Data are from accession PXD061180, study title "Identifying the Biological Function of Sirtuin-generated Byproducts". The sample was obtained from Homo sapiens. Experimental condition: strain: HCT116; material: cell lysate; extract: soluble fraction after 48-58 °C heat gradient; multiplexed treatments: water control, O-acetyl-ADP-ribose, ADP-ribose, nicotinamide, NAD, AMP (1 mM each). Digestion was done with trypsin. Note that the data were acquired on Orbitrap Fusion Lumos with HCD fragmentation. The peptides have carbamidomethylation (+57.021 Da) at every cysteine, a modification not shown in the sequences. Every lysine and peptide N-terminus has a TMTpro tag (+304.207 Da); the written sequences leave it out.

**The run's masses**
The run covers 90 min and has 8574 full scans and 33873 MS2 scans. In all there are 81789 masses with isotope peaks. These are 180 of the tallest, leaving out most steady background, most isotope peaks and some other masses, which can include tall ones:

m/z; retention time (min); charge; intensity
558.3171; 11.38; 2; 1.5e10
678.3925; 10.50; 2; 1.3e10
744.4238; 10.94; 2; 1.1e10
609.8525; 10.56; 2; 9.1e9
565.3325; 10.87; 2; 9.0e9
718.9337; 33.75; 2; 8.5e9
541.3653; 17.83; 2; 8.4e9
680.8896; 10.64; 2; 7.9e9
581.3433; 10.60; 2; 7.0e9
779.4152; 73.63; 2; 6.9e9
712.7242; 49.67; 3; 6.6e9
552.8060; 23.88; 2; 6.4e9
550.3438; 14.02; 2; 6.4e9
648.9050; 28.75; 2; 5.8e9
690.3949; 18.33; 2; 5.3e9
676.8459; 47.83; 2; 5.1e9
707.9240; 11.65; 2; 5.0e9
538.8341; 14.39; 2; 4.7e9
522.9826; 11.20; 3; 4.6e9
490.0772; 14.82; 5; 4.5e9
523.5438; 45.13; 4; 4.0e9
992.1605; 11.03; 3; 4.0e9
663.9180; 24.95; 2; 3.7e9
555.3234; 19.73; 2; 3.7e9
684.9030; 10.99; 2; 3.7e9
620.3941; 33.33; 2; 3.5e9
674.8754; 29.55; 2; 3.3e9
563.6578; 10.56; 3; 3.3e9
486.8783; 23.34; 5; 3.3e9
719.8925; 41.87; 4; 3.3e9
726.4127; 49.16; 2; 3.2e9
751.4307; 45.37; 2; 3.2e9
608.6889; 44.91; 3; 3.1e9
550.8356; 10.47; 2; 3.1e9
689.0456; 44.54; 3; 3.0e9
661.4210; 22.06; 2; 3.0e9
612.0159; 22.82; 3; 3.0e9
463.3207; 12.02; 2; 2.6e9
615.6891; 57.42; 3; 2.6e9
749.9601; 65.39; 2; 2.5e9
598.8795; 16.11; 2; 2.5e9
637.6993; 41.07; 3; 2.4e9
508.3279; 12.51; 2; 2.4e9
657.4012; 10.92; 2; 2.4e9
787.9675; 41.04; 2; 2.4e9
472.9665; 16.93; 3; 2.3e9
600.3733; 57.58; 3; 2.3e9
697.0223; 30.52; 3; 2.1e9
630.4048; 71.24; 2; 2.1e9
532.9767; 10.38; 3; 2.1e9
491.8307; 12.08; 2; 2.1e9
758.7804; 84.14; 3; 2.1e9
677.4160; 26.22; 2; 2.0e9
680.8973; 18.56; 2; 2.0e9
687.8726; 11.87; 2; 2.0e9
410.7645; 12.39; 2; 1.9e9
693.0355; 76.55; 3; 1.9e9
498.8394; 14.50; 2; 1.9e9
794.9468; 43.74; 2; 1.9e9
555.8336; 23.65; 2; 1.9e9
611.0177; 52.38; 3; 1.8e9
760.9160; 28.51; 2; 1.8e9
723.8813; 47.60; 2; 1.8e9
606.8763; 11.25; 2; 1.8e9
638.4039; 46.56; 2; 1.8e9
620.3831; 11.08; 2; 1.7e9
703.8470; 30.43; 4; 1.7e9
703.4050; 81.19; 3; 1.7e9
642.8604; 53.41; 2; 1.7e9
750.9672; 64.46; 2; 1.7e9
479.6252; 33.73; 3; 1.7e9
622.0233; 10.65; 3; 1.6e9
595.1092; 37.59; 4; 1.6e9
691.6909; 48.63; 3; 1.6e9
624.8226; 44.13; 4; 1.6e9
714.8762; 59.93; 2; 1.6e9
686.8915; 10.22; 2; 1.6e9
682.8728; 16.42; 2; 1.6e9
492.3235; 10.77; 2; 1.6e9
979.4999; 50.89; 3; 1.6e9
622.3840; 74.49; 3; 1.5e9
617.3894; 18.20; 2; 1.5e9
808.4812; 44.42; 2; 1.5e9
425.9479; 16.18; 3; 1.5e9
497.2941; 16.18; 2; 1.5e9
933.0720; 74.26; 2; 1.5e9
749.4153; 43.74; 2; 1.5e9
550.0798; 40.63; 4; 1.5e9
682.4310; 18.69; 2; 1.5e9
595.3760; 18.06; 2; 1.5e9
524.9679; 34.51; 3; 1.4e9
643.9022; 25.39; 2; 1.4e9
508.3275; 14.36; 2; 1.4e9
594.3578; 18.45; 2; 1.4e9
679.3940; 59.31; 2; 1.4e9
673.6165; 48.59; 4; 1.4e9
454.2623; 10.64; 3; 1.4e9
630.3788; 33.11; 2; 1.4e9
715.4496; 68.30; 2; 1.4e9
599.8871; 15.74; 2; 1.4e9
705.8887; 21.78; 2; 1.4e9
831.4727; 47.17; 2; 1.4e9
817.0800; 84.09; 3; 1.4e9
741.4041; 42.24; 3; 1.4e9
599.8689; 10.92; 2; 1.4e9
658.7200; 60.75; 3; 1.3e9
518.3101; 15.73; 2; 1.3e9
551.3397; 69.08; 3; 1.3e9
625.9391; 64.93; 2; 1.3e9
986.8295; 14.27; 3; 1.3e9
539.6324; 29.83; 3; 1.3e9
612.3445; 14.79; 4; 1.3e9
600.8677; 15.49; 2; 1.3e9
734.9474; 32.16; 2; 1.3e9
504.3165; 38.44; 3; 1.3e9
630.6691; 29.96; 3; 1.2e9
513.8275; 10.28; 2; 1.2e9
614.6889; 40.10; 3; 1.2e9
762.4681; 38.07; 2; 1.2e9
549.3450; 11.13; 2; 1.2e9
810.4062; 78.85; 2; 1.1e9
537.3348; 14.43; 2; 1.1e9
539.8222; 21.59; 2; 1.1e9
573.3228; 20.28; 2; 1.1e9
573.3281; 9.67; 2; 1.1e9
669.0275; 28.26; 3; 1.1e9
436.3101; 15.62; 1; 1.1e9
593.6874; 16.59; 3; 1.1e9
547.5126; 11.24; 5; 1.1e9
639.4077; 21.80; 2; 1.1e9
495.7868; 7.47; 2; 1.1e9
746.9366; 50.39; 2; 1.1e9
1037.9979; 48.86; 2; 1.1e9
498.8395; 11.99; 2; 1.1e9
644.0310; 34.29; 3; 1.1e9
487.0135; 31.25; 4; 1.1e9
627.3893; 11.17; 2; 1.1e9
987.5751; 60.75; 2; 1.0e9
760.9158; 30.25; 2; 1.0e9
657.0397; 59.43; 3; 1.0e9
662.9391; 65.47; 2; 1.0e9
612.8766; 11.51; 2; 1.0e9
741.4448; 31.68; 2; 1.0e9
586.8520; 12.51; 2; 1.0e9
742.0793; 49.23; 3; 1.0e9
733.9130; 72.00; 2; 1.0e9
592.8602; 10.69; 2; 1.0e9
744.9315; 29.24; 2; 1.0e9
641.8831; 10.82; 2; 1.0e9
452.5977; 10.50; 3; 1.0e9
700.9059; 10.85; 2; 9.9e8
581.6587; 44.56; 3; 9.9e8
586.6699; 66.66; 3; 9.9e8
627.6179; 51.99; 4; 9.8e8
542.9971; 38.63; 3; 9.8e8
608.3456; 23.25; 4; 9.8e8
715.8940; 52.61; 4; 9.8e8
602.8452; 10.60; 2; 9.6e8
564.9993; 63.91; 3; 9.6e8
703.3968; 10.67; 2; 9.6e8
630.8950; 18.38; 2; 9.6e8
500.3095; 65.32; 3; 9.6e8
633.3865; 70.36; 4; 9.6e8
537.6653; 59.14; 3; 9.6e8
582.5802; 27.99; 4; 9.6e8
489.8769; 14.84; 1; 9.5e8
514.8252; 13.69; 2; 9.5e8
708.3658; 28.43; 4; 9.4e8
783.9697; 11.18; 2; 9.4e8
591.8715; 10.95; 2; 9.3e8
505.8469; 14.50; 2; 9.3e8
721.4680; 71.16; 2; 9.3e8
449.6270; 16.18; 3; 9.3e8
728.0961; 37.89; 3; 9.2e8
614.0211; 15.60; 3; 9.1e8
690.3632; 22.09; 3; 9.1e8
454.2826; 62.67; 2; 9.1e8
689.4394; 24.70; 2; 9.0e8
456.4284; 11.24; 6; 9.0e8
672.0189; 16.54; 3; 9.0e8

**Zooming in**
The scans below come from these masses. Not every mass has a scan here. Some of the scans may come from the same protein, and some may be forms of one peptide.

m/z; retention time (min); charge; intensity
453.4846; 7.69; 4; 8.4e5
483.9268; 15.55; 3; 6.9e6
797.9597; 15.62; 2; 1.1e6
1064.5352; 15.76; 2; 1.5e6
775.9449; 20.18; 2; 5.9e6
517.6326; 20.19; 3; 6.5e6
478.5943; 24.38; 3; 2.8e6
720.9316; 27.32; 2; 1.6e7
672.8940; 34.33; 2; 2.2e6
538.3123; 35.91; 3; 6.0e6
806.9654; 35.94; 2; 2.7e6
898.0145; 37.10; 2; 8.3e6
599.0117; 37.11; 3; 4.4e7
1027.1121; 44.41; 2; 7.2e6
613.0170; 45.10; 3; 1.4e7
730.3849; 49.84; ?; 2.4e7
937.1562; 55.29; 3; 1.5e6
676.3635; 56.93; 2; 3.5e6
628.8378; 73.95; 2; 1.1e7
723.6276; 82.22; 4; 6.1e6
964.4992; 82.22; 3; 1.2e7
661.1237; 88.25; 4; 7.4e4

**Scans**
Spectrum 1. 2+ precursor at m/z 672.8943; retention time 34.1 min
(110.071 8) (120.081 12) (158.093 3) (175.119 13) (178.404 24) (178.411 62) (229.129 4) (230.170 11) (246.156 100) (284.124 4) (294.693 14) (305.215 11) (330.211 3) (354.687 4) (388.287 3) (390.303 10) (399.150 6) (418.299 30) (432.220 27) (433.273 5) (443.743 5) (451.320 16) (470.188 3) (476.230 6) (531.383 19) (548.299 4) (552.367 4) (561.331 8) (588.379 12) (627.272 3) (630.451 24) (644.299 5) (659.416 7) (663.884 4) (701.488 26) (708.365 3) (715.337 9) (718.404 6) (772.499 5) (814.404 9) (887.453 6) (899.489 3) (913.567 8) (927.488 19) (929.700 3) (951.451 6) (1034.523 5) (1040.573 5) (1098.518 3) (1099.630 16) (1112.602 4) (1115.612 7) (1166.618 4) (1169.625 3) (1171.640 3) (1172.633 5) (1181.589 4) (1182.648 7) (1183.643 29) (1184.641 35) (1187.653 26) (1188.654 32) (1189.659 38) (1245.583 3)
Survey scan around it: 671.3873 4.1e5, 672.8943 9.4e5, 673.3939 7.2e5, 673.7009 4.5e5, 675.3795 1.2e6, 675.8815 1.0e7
Identified fragments: {"y1+ +R": 175.119, "y2+ +A": 246.156, "y4+ +AD": 432.220, "y6+ +PD": 644.299, "y7+ +A": 715.337, "y8+ +V": 814.404, "y9+ +I": 927.488, "b1+ +L": 418.299, "b2+ +I": 531.383, "b3+ +V": 630.451, "b4+ +A": 701.488, "b6+ +PD": 913.567, "b8+ +AD": 1099.630, "y1-NH3+": 158.093, "y2-NH3+": 229.129, "y6-NH3+": 627.272, "a1+": 390.303, "prec-H2O++": 663.884, "int. APD": 284.124, "int. PDAD": 399.150, "int. PDADA": 470.188, "tag ion": 305.215}
Best hit: LIVAPDADAR
Chance of being right: 0.99

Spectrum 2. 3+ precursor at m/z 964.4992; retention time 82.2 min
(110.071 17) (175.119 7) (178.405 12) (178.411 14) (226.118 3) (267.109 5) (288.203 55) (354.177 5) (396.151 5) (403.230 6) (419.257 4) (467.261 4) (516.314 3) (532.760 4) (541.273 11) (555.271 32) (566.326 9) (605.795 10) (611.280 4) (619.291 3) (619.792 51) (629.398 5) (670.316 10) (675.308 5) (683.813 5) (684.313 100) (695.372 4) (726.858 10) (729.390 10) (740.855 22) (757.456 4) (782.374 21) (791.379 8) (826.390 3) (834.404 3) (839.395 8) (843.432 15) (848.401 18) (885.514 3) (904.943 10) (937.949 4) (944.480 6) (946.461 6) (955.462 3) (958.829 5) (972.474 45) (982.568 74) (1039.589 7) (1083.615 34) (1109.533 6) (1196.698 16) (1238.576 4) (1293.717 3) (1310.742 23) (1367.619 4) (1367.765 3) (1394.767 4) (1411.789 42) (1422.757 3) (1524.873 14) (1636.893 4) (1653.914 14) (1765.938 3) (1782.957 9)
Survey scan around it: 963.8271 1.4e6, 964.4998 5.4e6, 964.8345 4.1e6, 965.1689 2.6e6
Identified fragments: {"y1+ +R": 175.119, "y2+ +L": 288.203, "y3+ +D": 403.230, "y4+ +I": 516.314, "y5+ +L": 629.398, "y6+ +Q": 757.456, "y7+ +Q": 885.514, "y8+ +P": 982.568, "y9+ +T": 1083.615, "y10+ +L": 1196.698, "y11+ +N": 1310.742, "y12+ +T": 1411.789, "y13+ +I": 1524.873, "y14+ +E": 1653.914, "y15+ +E": 1782.957, "b1+ +N": 419.257, "b2+ +F": 566.326, "b3+ +Y": 729.390, "b4+ +N": 843.432, "b5+ +E": 972.474, "b6+ +H": 1109.533, "b6++": 555.271, "b7+ +E": 1238.576, "b7++": 619.792, "b8+ +E": 1367.619, "b8++": 684.313, "b9++ +I": 740.855, "b10++ +T": 791.379, "b11++ +N": 848.401, "b12++ +L": 904.943, "b13++ +T": 955.462, "y11-NH3+": 1293.717, "y12-NH3+": 1394.767, "y14-NH3+": 1636.893, "y15-NH3+": 1765.938, "b7-NH3++": 611.280, "b8-H2O++": 675.308, "b10-H2O++": 782.374, "b11-H2O++": 839.395, "b13-H2O++": 946.461, "a5+": 944.480, "prec-NH3+++": 958.829, "int. PQ": 226.118, "int. EH": 267.109, "int. PQQ": 354.177, "int. EHE": 396.151, "int. PQQL": 467.261, "int. PQQLID": 695.372, "H immonium": 110.071}
Best hit: NFYNEHEEITNLTPQQLIDLR
Chance of being right: 0.99

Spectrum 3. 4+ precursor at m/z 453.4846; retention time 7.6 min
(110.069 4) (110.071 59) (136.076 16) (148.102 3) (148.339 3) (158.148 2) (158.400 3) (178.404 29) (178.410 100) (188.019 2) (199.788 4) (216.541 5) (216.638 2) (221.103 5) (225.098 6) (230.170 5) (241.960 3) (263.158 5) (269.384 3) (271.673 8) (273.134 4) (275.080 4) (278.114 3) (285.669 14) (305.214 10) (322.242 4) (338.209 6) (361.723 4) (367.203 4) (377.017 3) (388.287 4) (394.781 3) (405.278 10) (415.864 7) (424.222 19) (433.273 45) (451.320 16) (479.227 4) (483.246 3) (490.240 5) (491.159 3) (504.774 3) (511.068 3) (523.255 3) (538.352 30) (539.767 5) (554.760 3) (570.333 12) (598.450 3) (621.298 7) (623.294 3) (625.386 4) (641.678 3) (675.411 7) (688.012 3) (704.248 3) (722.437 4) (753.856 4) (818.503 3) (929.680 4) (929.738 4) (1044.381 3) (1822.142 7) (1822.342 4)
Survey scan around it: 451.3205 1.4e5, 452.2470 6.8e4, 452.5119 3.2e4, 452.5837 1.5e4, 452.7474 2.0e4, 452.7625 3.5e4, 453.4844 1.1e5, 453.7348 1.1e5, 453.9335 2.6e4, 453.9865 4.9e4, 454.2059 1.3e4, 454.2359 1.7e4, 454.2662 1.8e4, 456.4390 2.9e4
Identified fragments: {"y1+ +K": 451.320, "y2+ +S": 538.352, "y3+ +H": 675.411, "y3++": 338.209, "y6++ +NCE": 539.767, "y7++ +Y": 621.298, "b1+ +Q": 433.273, "b2+ +H": 570.333, "b2++": 285.669, "b3++ +Y": 367.203, "b4++ +N": 424.222, "a1+": 405.278, "int. HS": 225.098, "int. NC": 275.080, "int. YN": 278.114, "H immonium": 110.071, "Y immonium": 136.076, "tag ion": 305.214}
Best hit: QHYNCEHSK
Chance of being right: 0.99

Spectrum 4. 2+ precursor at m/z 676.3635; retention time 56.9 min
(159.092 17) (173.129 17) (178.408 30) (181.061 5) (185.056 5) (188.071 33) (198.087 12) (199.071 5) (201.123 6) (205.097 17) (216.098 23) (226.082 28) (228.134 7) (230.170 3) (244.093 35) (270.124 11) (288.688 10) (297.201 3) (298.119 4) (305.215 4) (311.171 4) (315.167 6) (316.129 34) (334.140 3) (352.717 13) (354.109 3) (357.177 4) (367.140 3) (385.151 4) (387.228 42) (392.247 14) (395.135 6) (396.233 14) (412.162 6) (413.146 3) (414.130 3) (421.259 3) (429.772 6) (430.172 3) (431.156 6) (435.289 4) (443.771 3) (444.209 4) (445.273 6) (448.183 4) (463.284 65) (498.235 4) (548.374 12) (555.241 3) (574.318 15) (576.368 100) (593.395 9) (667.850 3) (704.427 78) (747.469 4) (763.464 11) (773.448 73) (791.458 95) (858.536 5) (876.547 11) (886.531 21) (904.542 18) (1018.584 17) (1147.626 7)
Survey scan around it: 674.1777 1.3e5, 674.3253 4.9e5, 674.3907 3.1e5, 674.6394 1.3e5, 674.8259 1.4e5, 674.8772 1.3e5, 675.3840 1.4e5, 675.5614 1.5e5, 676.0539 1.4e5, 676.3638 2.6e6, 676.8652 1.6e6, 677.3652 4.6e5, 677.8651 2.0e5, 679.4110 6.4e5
Identified fragments: {"y1+ +W": 205.097, "y2+ +E": 334.140, "y3+ +N": 448.183, "b1+ +S": 392.247, "b2+ +A": 463.284, "b3+ +L": 576.368, "b4+ +Q": 704.427, "b5+ +S": 791.458, "b6+ +I": 904.542, "b7+ +N": 1018.584, "b8+ +E": 1147.626, "y2-H2O+": 316.129, "y3-H2O+": 430.172, "y3-NH3+": 431.156, "b2-H2O+": 445.273, "b5-H2O+": 773.448, "b6-H2O+": 886.531, "a2+": 435.289, "a3+": 548.374, "a5+": 763.464, "a6+": 876.547, "prec-NH3++": 667.850, "int. SI-CO": 173.129, "int. QS-H2O": 198.087, "int. SI": 201.123, "int. QS": 216.098, "int. NE-H2O": 226.082, "int. IN": 228.134, "int. NE": 244.093, "int. SIN": 315.167, "int. INE": 357.177, "int. SINE": 444.209, "W immonium": 159.092, "tag ion": 305.215}
Best hit: SALQSINEW
Chance of being right: 0.99

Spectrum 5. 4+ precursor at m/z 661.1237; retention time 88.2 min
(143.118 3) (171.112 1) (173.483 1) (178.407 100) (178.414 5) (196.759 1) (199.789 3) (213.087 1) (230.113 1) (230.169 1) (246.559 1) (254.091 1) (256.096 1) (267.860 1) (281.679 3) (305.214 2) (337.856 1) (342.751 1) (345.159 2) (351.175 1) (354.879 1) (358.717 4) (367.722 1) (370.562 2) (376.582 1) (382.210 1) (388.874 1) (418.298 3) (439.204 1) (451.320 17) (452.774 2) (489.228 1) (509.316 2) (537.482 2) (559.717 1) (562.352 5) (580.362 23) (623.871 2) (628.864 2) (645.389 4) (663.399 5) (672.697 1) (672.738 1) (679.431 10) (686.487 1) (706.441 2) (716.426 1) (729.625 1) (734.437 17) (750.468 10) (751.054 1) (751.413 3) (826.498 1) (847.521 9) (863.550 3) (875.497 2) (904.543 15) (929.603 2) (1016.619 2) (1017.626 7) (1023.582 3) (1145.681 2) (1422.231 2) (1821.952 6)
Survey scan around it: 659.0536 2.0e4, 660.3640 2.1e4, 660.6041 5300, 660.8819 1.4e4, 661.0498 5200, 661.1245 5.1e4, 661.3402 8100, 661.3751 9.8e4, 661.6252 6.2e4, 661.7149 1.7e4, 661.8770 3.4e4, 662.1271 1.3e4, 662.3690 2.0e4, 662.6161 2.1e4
Identified fragments: {"y1+ +K": 451.320, "y2+ +E": 580.362, "y3+ +V": 679.431, "y4+ +A": 750.468, "y5+ +L": 863.550, "y6+ +C": 1023.582, "b1+ +L": 418.298, "b3+ +GS": 562.352, "b4+ +T": 663.399, "b5+ +A": 734.437, "b6+ +I": 847.521, "b7+ +G": 904.543, "b8+ +I": 1017.626, "b9+ +Q": 1145.681, "y2-H2O++": 281.679, "b4-H2O+": 645.389, "b5-H2O+": 716.426, "a5+": 706.441, "int. IG-CO": 143.118, "int. IG": 171.112, "int. QT": 230.113, "int. CLA": 345.159, "tag ion": 305.214}
Best hit: LGSTAIGIQTSEGVCLAVEK
Chance of being right: 0.99

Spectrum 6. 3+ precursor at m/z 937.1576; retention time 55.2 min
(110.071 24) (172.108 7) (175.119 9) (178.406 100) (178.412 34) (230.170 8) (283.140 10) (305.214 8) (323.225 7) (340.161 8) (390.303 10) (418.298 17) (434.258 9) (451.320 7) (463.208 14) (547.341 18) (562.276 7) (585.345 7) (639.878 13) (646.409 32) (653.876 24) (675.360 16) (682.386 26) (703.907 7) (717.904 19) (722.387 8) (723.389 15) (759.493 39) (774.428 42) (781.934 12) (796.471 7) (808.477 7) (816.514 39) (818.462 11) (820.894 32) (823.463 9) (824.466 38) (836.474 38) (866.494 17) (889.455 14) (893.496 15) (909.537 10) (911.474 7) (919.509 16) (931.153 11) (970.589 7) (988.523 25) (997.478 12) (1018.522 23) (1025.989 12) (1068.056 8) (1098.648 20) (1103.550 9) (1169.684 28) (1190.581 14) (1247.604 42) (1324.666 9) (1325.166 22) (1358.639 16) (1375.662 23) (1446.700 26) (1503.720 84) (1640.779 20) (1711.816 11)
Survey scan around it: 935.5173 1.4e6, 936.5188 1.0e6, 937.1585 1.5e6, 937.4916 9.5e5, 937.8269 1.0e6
Identified fragments: {"y1+ +R": 175.119, "y3+ +CQ": 463.208, "y4+ +V": 562.276, "y5+ +L": 675.360, "y6+ +V": 774.428, "y7+ +D": 889.455, "y8+ +V": 988.523, "y9+ +D": 1103.550, "y10+ +S": 1190.581, "y11+ +G": 1247.604, "y12+ +Q": 1375.662, "y13+ +A": 1446.700, "y14+ +G": 1503.720, "y15+ +H": 1640.779, "y15++": 820.894, "y16+ +A": 1711.816, "y19++ +PGQ": 997.478, "y20++ +G": 1025.989, "b1+ +L": 418.298, "b2+ +E": 547.341, "b3+ +V": 646.409, "b4+ +L": 759.493, "b5+ +G": 816.514, "b7+ +PG": 970.589, "b8+ +Q": 1098.648, "b9+ +A": 1169.684, "b10++ +H": 653.876, "b11++ +G": 682.386, "b12++ +A": 717.904, "b13++ +Q": 781.934, "b16++ +GSD": 911.474, "b18++ +VD": 1018.522, "b19++ +V": 1068.056, "y12-NH3+": 1358.639, "a1+": 390.303, "prec-H2O+++": 931.153, "int. PGQ": 283.140, "int. GPGQ": 340.161, "H immonium": 110.071, "tag ion": 305.214}
Best hit: LEVLGPGQAHGAQGSDVDVLVCQR
Chance of being right: 0.99

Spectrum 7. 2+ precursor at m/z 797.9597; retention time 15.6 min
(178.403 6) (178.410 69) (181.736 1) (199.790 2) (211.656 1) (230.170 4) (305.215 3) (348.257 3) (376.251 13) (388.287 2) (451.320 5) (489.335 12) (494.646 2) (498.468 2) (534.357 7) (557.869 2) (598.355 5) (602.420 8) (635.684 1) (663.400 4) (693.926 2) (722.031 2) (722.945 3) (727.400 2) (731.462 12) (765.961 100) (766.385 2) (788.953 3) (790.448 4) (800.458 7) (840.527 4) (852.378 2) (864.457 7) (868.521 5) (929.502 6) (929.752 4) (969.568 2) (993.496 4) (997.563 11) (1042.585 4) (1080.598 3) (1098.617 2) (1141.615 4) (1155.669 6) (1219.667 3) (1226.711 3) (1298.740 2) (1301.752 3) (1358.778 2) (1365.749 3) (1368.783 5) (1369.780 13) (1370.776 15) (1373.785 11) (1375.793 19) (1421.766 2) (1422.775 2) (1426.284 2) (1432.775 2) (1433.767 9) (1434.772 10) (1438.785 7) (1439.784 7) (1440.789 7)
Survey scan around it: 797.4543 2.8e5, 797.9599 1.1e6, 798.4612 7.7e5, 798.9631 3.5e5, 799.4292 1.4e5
Identified fragments: {"y1+ +K": 451.320, "y2+ +M[+15.9949]": 598.355, "y3+ +E": 727.400, "y4+ +H": 864.457, "y5+ +E": 993.496, "y7+ +LI": 1219.667, "b1+ +A": 376.251, "b2+ +L": 489.335, "b3+ +I": 602.420, "b4+ +E": 731.462, "b5+ +H": 868.521, "b6+ +E": 997.563, "y2-CH4SO+": 534.357, "y3-CH4SO+": 663.400, "y4-CH4SO+": 800.458, "y5-CH4SO+": 929.502, "y6-CH4SO+": 1042.585, "y7-CH4SO+": 1155.669, "b7-CH4SO+": 1080.598, "a1+": 348.257, "a5+": 840.527, "a6+": 969.568, "prec-CH4SO++": 765.961, "prec-H2O++": 788.953, "tag ion": 305.215}
Best hit: ALIEHEM[+15.9949]K
Chance of being right: 0.99

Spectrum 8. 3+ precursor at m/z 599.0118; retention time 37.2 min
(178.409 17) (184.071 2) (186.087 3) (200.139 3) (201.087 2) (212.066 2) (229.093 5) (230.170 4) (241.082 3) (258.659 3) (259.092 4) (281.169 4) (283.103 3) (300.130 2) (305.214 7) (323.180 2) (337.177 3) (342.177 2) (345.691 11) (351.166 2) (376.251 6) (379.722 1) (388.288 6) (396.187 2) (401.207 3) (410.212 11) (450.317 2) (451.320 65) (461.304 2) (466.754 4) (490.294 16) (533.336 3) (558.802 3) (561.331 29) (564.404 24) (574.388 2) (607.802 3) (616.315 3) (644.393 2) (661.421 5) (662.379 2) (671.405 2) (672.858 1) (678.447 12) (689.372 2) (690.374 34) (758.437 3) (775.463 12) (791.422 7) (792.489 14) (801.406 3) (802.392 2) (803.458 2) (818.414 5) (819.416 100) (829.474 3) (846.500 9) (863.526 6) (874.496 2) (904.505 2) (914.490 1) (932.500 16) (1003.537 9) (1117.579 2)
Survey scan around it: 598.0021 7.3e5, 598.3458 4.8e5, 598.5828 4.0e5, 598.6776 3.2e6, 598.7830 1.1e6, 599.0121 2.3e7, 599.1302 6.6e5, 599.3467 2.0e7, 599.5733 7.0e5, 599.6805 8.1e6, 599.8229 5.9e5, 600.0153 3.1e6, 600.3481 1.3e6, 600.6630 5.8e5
Identified fragments: {"y1+ +K": 451.320, "y2+ +L": 564.404, "y3+ +N": 678.447, "y4+ +N": 792.489, "y5+ +A": 863.526, "b1+ +A": 376.251, "b2+ +N": 490.294, "b3+ +A": 561.331, "b4+ +E": 690.374, "b5+ +E": 819.416, "b6+ +L": 932.500, "b7+ +A": 1003.537, "b8+ +N": 1117.579, "y3-NH3+": 661.421, "y4-NH3+": 775.463, "y5-NH3+": 846.500, "b5-H2O+": 801.406, "b5-NH3+": 802.392, "b6-H2O+": 914.490, "a3+": 533.336, "a4+": 662.379, "a5+": 791.422, "a6+": 904.505, "int. NA": 186.087, "int. AE": 201.087, "int. NN": 229.093, "int. EE-H2O": 241.082, "int. EE": 259.092, "int. ANN": 300.130, "int. NNL": 342.177, "tag ion": 305.214}
Best hit: ANAEELANNLK
Chance of being right: 0.99

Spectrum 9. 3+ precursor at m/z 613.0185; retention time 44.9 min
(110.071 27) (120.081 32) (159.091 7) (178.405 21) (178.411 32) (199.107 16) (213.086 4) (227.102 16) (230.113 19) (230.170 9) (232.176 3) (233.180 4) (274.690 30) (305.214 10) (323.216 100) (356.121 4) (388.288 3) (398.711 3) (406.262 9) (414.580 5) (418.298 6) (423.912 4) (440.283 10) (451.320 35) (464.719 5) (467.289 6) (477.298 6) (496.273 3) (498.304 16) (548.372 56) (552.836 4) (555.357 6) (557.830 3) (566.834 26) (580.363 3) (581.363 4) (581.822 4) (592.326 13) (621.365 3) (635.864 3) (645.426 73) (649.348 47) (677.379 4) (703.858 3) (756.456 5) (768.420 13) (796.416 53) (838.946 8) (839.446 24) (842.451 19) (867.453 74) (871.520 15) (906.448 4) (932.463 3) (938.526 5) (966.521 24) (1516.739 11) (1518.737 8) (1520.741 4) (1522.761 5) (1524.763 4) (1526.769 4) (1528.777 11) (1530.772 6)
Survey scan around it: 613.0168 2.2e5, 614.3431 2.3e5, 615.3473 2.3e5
Identified fragments: {"y1+ +K": 451.320, "y2+ +P": 548.372, "y2++": 274.690, "y3+ +P": 645.426, "y3++": 323.216, "y5+ +PE": 871.520, "b1+ +T": 406.262, "b2+ +A": 477.298, "b3+ +D": 592.326, "b4+ +G": 649.348, "b5+ +F": 796.416, "b6+ +A": 867.453, "b7+ +V": 966.521, "y4-H2O+": 756.456, "a5+": 768.420, "a7+": 938.526, "int. PE-CO": 199.107, "int. PE": 227.102, "F immonium": 120.081, "tag ion": 305.214}
Best hit: TADGFAVPEPPK
Chance of being right: 0.99

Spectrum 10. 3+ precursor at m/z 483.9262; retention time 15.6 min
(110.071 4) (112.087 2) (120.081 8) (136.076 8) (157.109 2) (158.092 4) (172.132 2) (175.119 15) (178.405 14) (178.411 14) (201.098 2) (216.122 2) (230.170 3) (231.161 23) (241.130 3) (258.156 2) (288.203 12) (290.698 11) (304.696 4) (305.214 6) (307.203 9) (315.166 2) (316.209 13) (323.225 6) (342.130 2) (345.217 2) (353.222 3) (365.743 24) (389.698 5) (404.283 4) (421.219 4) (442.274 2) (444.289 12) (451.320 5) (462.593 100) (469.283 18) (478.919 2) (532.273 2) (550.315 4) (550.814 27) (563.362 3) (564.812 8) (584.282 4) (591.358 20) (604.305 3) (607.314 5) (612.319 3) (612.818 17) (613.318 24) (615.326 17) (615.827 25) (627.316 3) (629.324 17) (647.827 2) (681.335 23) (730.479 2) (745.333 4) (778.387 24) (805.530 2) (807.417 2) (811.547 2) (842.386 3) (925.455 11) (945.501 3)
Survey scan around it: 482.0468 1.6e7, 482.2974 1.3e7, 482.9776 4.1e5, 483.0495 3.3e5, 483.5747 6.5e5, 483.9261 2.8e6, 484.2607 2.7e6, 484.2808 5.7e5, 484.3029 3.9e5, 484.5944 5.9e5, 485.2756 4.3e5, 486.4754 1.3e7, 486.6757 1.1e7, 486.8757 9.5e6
Identified fragments: {"y1+ +R": 175.119, "y5+": 745.333, "y6+ +P": 842.386, "b1++ +R": 231.161, "b2++ +F": 304.696, "b3++ +P": 353.222, "b6++ +PYY": 564.812, "y1-H2O+": 157.109, "y1-NH3+": 158.092, "y2-CH4SO+": 258.156, "y3-CH4SO+": 421.219, "y4-CH4SO+": 584.282, "y5-CH4SO+": 681.335, "y6-CH4SO+": 778.387, "y7-CH4SO+": 925.455, "b2-NH3+": 591.358, "b7-H2O++": 629.324, "prec-CH4SO+++": 462.593, "R-NH3 immonium": 112.087, "F immonium": 120.081, "Y immonium": 136.076, "tag ion": 305.214}
Best hit: RFPPYYM[+15.9949]R
Chance of being right: 0.99

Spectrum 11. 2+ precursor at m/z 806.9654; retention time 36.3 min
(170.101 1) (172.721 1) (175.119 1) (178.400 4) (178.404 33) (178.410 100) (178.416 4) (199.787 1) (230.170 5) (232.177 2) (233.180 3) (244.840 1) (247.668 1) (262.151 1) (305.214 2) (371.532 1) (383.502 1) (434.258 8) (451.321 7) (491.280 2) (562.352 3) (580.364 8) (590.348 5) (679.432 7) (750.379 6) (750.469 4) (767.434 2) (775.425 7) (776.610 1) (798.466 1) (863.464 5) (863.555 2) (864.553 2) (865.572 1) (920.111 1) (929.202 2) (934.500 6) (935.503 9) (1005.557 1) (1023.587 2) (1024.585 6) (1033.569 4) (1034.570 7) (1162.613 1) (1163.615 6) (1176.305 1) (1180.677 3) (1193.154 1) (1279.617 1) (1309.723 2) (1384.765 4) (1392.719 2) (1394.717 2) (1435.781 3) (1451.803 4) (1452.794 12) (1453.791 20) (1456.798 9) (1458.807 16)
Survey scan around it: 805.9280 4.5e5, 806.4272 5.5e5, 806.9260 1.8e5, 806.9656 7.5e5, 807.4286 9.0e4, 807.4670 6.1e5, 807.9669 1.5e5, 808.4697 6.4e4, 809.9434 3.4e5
Compared with scan 5, the neutral mass is about 1028.55 Da lighter. Shared peaks include that scan's y1+, y2+, y3+, y4+, y5+ and y6+.
Identified fragments: {"y1+ +K": 451.321, "y2+ +E": 580.364, "y3+ +V": 679.432, "y4+ +A": 750.469, "y5+ +L": 863.555, "y6+ +C": 1023.587, "b1+ +E": 434.258, "b2+ +G": 491.280, "b3+ +V": 590.348, "b4+ +C": 750.379, "b5+ +L": 863.464, "b6+ +A": 934.500, "b7+ +V": 1033.569, "b8+ +E": 1162.613, "a3+": 562.352, "tag ion": 305.214, "y5+ M+1": 864.553}
Best hit: EGVCLAVEK
Chance of being right: 0.99

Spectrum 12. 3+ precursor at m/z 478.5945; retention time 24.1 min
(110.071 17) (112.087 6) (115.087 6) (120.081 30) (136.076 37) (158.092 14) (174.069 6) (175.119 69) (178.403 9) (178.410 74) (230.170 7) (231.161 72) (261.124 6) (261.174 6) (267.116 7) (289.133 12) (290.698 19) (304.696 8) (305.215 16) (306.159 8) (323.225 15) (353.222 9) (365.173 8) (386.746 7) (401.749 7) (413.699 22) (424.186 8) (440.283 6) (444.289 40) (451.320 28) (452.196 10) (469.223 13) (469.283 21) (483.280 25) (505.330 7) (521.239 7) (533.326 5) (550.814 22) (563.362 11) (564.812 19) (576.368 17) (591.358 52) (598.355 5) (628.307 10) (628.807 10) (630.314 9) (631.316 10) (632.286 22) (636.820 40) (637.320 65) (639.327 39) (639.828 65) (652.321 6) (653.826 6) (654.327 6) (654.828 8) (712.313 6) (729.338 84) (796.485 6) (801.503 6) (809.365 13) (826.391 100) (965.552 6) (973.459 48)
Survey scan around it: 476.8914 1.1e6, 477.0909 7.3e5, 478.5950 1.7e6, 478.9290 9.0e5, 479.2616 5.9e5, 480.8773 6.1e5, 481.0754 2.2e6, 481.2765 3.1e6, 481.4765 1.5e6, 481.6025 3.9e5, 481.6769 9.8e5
Relative to scan 10, this peptide measures about 16.00 Da lighter. The peaks in common include scan 10's b1++, b2++, b3++, b6++ and y1+. Shifted by that mass: that scan's y5+ to 729.338, y6+ to 826.391.
Identified fragments: {"y1+ +R": 175.119, "y2+ +M": 306.159, "y3+ +Y": 469.223, "y4+ +Y": 632.286, "y5+ +P": 729.338, "y5++": 365.173, "y6+ +P": 826.391, "y6++": 413.699, "y7+ +F": 973.459, "b1++ +R": 231.161, "b2++ +F": 304.696, "b3++ +P": 353.222, "b4++ +P": 401.749, "b5+ +Y": 965.552, "b5++": 483.280, "b6++ +Y": 564.812, "y1-NH3+": 158.092, "y2-NH3+": 289.133, "y3-NH3+": 452.196, "y5-NH3+": 712.313, "y6-NH3+": 809.365, "b2-NH3+": 591.358, "int. PY": 261.124, "int. PYY": 424.186, "int. PPYY": 521.239, "R-NH3 immonium": 112.087, "F immonium": 120.081, "Y immonium": 136.076, "tag ion": 305.215}
Best hit: RFPPYYMR
Chance of being right: 0.99

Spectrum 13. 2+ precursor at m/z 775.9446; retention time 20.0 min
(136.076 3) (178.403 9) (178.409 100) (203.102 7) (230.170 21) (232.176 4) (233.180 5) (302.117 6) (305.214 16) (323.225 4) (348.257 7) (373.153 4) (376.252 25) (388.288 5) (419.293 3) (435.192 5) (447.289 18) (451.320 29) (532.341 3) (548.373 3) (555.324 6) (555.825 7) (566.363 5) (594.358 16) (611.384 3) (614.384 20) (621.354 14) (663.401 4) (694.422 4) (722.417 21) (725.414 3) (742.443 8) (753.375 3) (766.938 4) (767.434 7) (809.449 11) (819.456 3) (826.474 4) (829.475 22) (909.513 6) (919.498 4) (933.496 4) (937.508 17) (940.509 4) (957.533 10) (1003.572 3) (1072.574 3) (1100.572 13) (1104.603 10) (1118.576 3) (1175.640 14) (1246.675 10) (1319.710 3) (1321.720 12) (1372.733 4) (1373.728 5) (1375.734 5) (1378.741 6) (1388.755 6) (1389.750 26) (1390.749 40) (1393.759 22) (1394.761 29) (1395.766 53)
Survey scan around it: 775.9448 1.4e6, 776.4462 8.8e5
Identified fragments: {"y1+ +K": 451.320, "y2+ +Y": 614.384, "y3+ +Q": 742.443, "y4+ +S": 829.475, "y5+ +Q": 957.533, "y6+ +F": 1104.603, "y7+ +A": 1175.640, "b1+ +A": 376.252, "b2+ +A": 447.289, "b3+ +F": 594.358, "b4+ +Q": 722.417, "b5+ +S": 809.449, "b6+ +Q": 937.508, "b7+ +Y": 1100.572, "y3-NH3+": 725.414, "y5-NH3+": 940.509, "b6-H2O+": 919.498, "a1+": 348.257, "a2+": 419.293, "a3+": 566.363, "a4+": 694.422, "a6+": 909.513, "a7+": 1072.574, "prec-H2O++": 766.938, "prec-NH3++": 767.434, "Y immonium": 136.076, "tag ion": 305.214}
Best hit: AAFQSQYK
Chance of being right: 0.99

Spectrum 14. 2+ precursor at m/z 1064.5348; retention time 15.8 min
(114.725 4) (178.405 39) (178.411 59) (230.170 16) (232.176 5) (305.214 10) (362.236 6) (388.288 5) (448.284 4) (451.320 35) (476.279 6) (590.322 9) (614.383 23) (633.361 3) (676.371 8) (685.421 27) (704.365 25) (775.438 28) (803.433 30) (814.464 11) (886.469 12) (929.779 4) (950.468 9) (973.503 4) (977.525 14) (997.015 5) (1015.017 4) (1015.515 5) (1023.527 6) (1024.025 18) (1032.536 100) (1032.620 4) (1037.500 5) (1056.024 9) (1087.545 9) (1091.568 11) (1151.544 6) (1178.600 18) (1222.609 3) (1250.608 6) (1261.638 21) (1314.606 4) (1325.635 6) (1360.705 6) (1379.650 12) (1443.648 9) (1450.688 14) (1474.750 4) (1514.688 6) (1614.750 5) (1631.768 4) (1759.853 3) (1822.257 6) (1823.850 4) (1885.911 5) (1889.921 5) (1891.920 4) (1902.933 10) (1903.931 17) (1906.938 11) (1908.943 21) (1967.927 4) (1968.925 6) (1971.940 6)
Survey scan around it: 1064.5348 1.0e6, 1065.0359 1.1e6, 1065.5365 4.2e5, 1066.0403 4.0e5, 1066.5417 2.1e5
Identified fragments: {"y1+ +K": 451.320, "y2+ +Y": 614.383, "y3+ +A": 685.421, "y4+ +E": 814.464, "y5+ +Y": 977.525, "y6+ +N": 1091.568, "y7+ +S": 1178.600, "y8+ +M[+15.9949]": 1325.635, "b1+ +G": 362.236, "b2+ +N": 476.279, "b3+ +N": 590.322, "b4+ +N": 704.365, "b5+ +V": 803.433, "b6+ +M[+15.9949]": 950.468, "b7+ +S": 1037.500, "b8+ +N": 1151.544, "b9+ +Y": 1314.606, "b10+ +E": 1443.648, "b11+ +A": 1514.688, "y8-CH4SO+": 1261.638, "y9-CH4SO+": 1360.705, "y10-CH4SO+": 1474.750, "b6-CH4SO+": 886.469, "b7-CH4SO+": 973.503, "b8-CH4SO+": 1087.545, "b9-CH4SO+": 1250.608, "b10-CH4SO+": 1379.650, "b11-CH4SO+": 1450.688, "a2+": 448.284, "a4+": 676.371, "a5+": 775.438, "prec-CH4SO++": 1032.536, "prec-NH3++": 1056.024, "tag ion": 305.214}
Best hit: GNNNVM[+15.9949]SNYEAYK
Chance of being right: 0.99

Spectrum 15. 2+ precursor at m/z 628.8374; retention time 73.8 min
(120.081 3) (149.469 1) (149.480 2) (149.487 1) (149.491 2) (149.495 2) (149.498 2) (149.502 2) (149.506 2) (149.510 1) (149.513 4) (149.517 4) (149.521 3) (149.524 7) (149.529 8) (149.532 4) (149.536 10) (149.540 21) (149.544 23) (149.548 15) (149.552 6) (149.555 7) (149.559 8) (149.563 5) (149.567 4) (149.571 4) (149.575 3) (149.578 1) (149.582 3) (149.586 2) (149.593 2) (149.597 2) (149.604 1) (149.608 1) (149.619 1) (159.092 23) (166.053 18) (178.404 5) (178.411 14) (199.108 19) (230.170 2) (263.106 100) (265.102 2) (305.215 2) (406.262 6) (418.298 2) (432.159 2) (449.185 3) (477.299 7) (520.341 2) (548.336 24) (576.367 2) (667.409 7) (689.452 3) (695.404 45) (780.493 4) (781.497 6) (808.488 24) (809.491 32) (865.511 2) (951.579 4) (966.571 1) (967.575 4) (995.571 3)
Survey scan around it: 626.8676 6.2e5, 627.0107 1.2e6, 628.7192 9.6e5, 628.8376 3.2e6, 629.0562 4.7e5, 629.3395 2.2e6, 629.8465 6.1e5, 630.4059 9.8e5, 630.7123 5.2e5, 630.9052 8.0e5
Identified fragments: {"y1+ +M[+15.9949]": 166.053, "y2+ +P": 263.106, "y3+ +W": 449.185, "b1+ +T": 406.262, "b2+ +A": 477.299, "b3+ +A": 548.336, "b4+ +F": 695.404, "b5+ +I": 808.488, "y2-CH4SO+": 199.108, "a3+": 520.341, "a4+": 667.409, "a5+": 780.493, "F immonium": 120.081, "W immonium": 159.092, "tag ion": 305.215}
Best hit: TAAFIWPM[+15.9949]
Chance of being right: 0.99

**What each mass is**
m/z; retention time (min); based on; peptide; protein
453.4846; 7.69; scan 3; QHYNCEHSK; SERPINH1
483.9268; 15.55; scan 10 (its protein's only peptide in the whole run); RFPPYYM[+15.9949]R; YBX1 (rests on one peptide)
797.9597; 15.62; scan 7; ALIEHEM[+15.9949]K; LYPLA2
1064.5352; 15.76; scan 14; GNNNVM[+15.9949]SNYEAYK; DDX42
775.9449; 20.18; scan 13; AAFQSQYK; DDX42
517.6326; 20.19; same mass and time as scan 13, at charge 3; AAFQSQYK; DDX42
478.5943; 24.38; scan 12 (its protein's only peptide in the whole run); RFPPYYMR; YBX1 (rests on one peptide)
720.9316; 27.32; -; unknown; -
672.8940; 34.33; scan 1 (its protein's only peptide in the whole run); LIVAPDADAR; SLC30A7 (rests on one peptide)
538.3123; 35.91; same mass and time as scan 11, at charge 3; EGVCLAVEK; PSMA5
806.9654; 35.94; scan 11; EGVCLAVEK; PSMA5
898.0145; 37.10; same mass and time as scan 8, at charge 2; ANAEELANNLK; DDX42
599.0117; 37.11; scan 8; ANAEELANNLK; DDX42
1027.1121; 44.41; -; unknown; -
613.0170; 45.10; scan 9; TADGFAVPEPPK; DDX42
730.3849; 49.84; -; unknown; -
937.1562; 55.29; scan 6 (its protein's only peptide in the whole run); LEVLGPGQAHGAQGSDVDVLVCQR; THEMIS2 (rests on one peptide)
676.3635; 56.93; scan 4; SALQSINEW; SERPINH1
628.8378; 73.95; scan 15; TAAFIWPM[+15.9949]; DDX42
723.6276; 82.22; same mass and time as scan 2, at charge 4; NFYNEHEEITNLTPQQLIDLR; DDX42
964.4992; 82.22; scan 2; NFYNEHEEITNLTPQQLIDLR; DDX42
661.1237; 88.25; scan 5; LGSTAIGIQTSEGVCLAVEK; PSMA5

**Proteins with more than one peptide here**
- Scans 2, 8, 9, 13, 14 and 15: 6 peptides of ATP-dependent RNA helicase DDX42 (DDX42, Q86XP3). These scans cover residues 216-236, 304-311, 509-519, 674-686, 701-708 and 919-930 of its 938 residues.
- Scans 3 and 4: 2 peptides of Serpin H1 (SERPINH1, P50454). These scans cover residues 152-160 and 168-176 of its 418 residues.
- Scans 5 and 11: 2 peptides of Proteasome subunit alpha type-5 (PSMA5, P28066). These scans cover residues 33-52 of its 241 residues.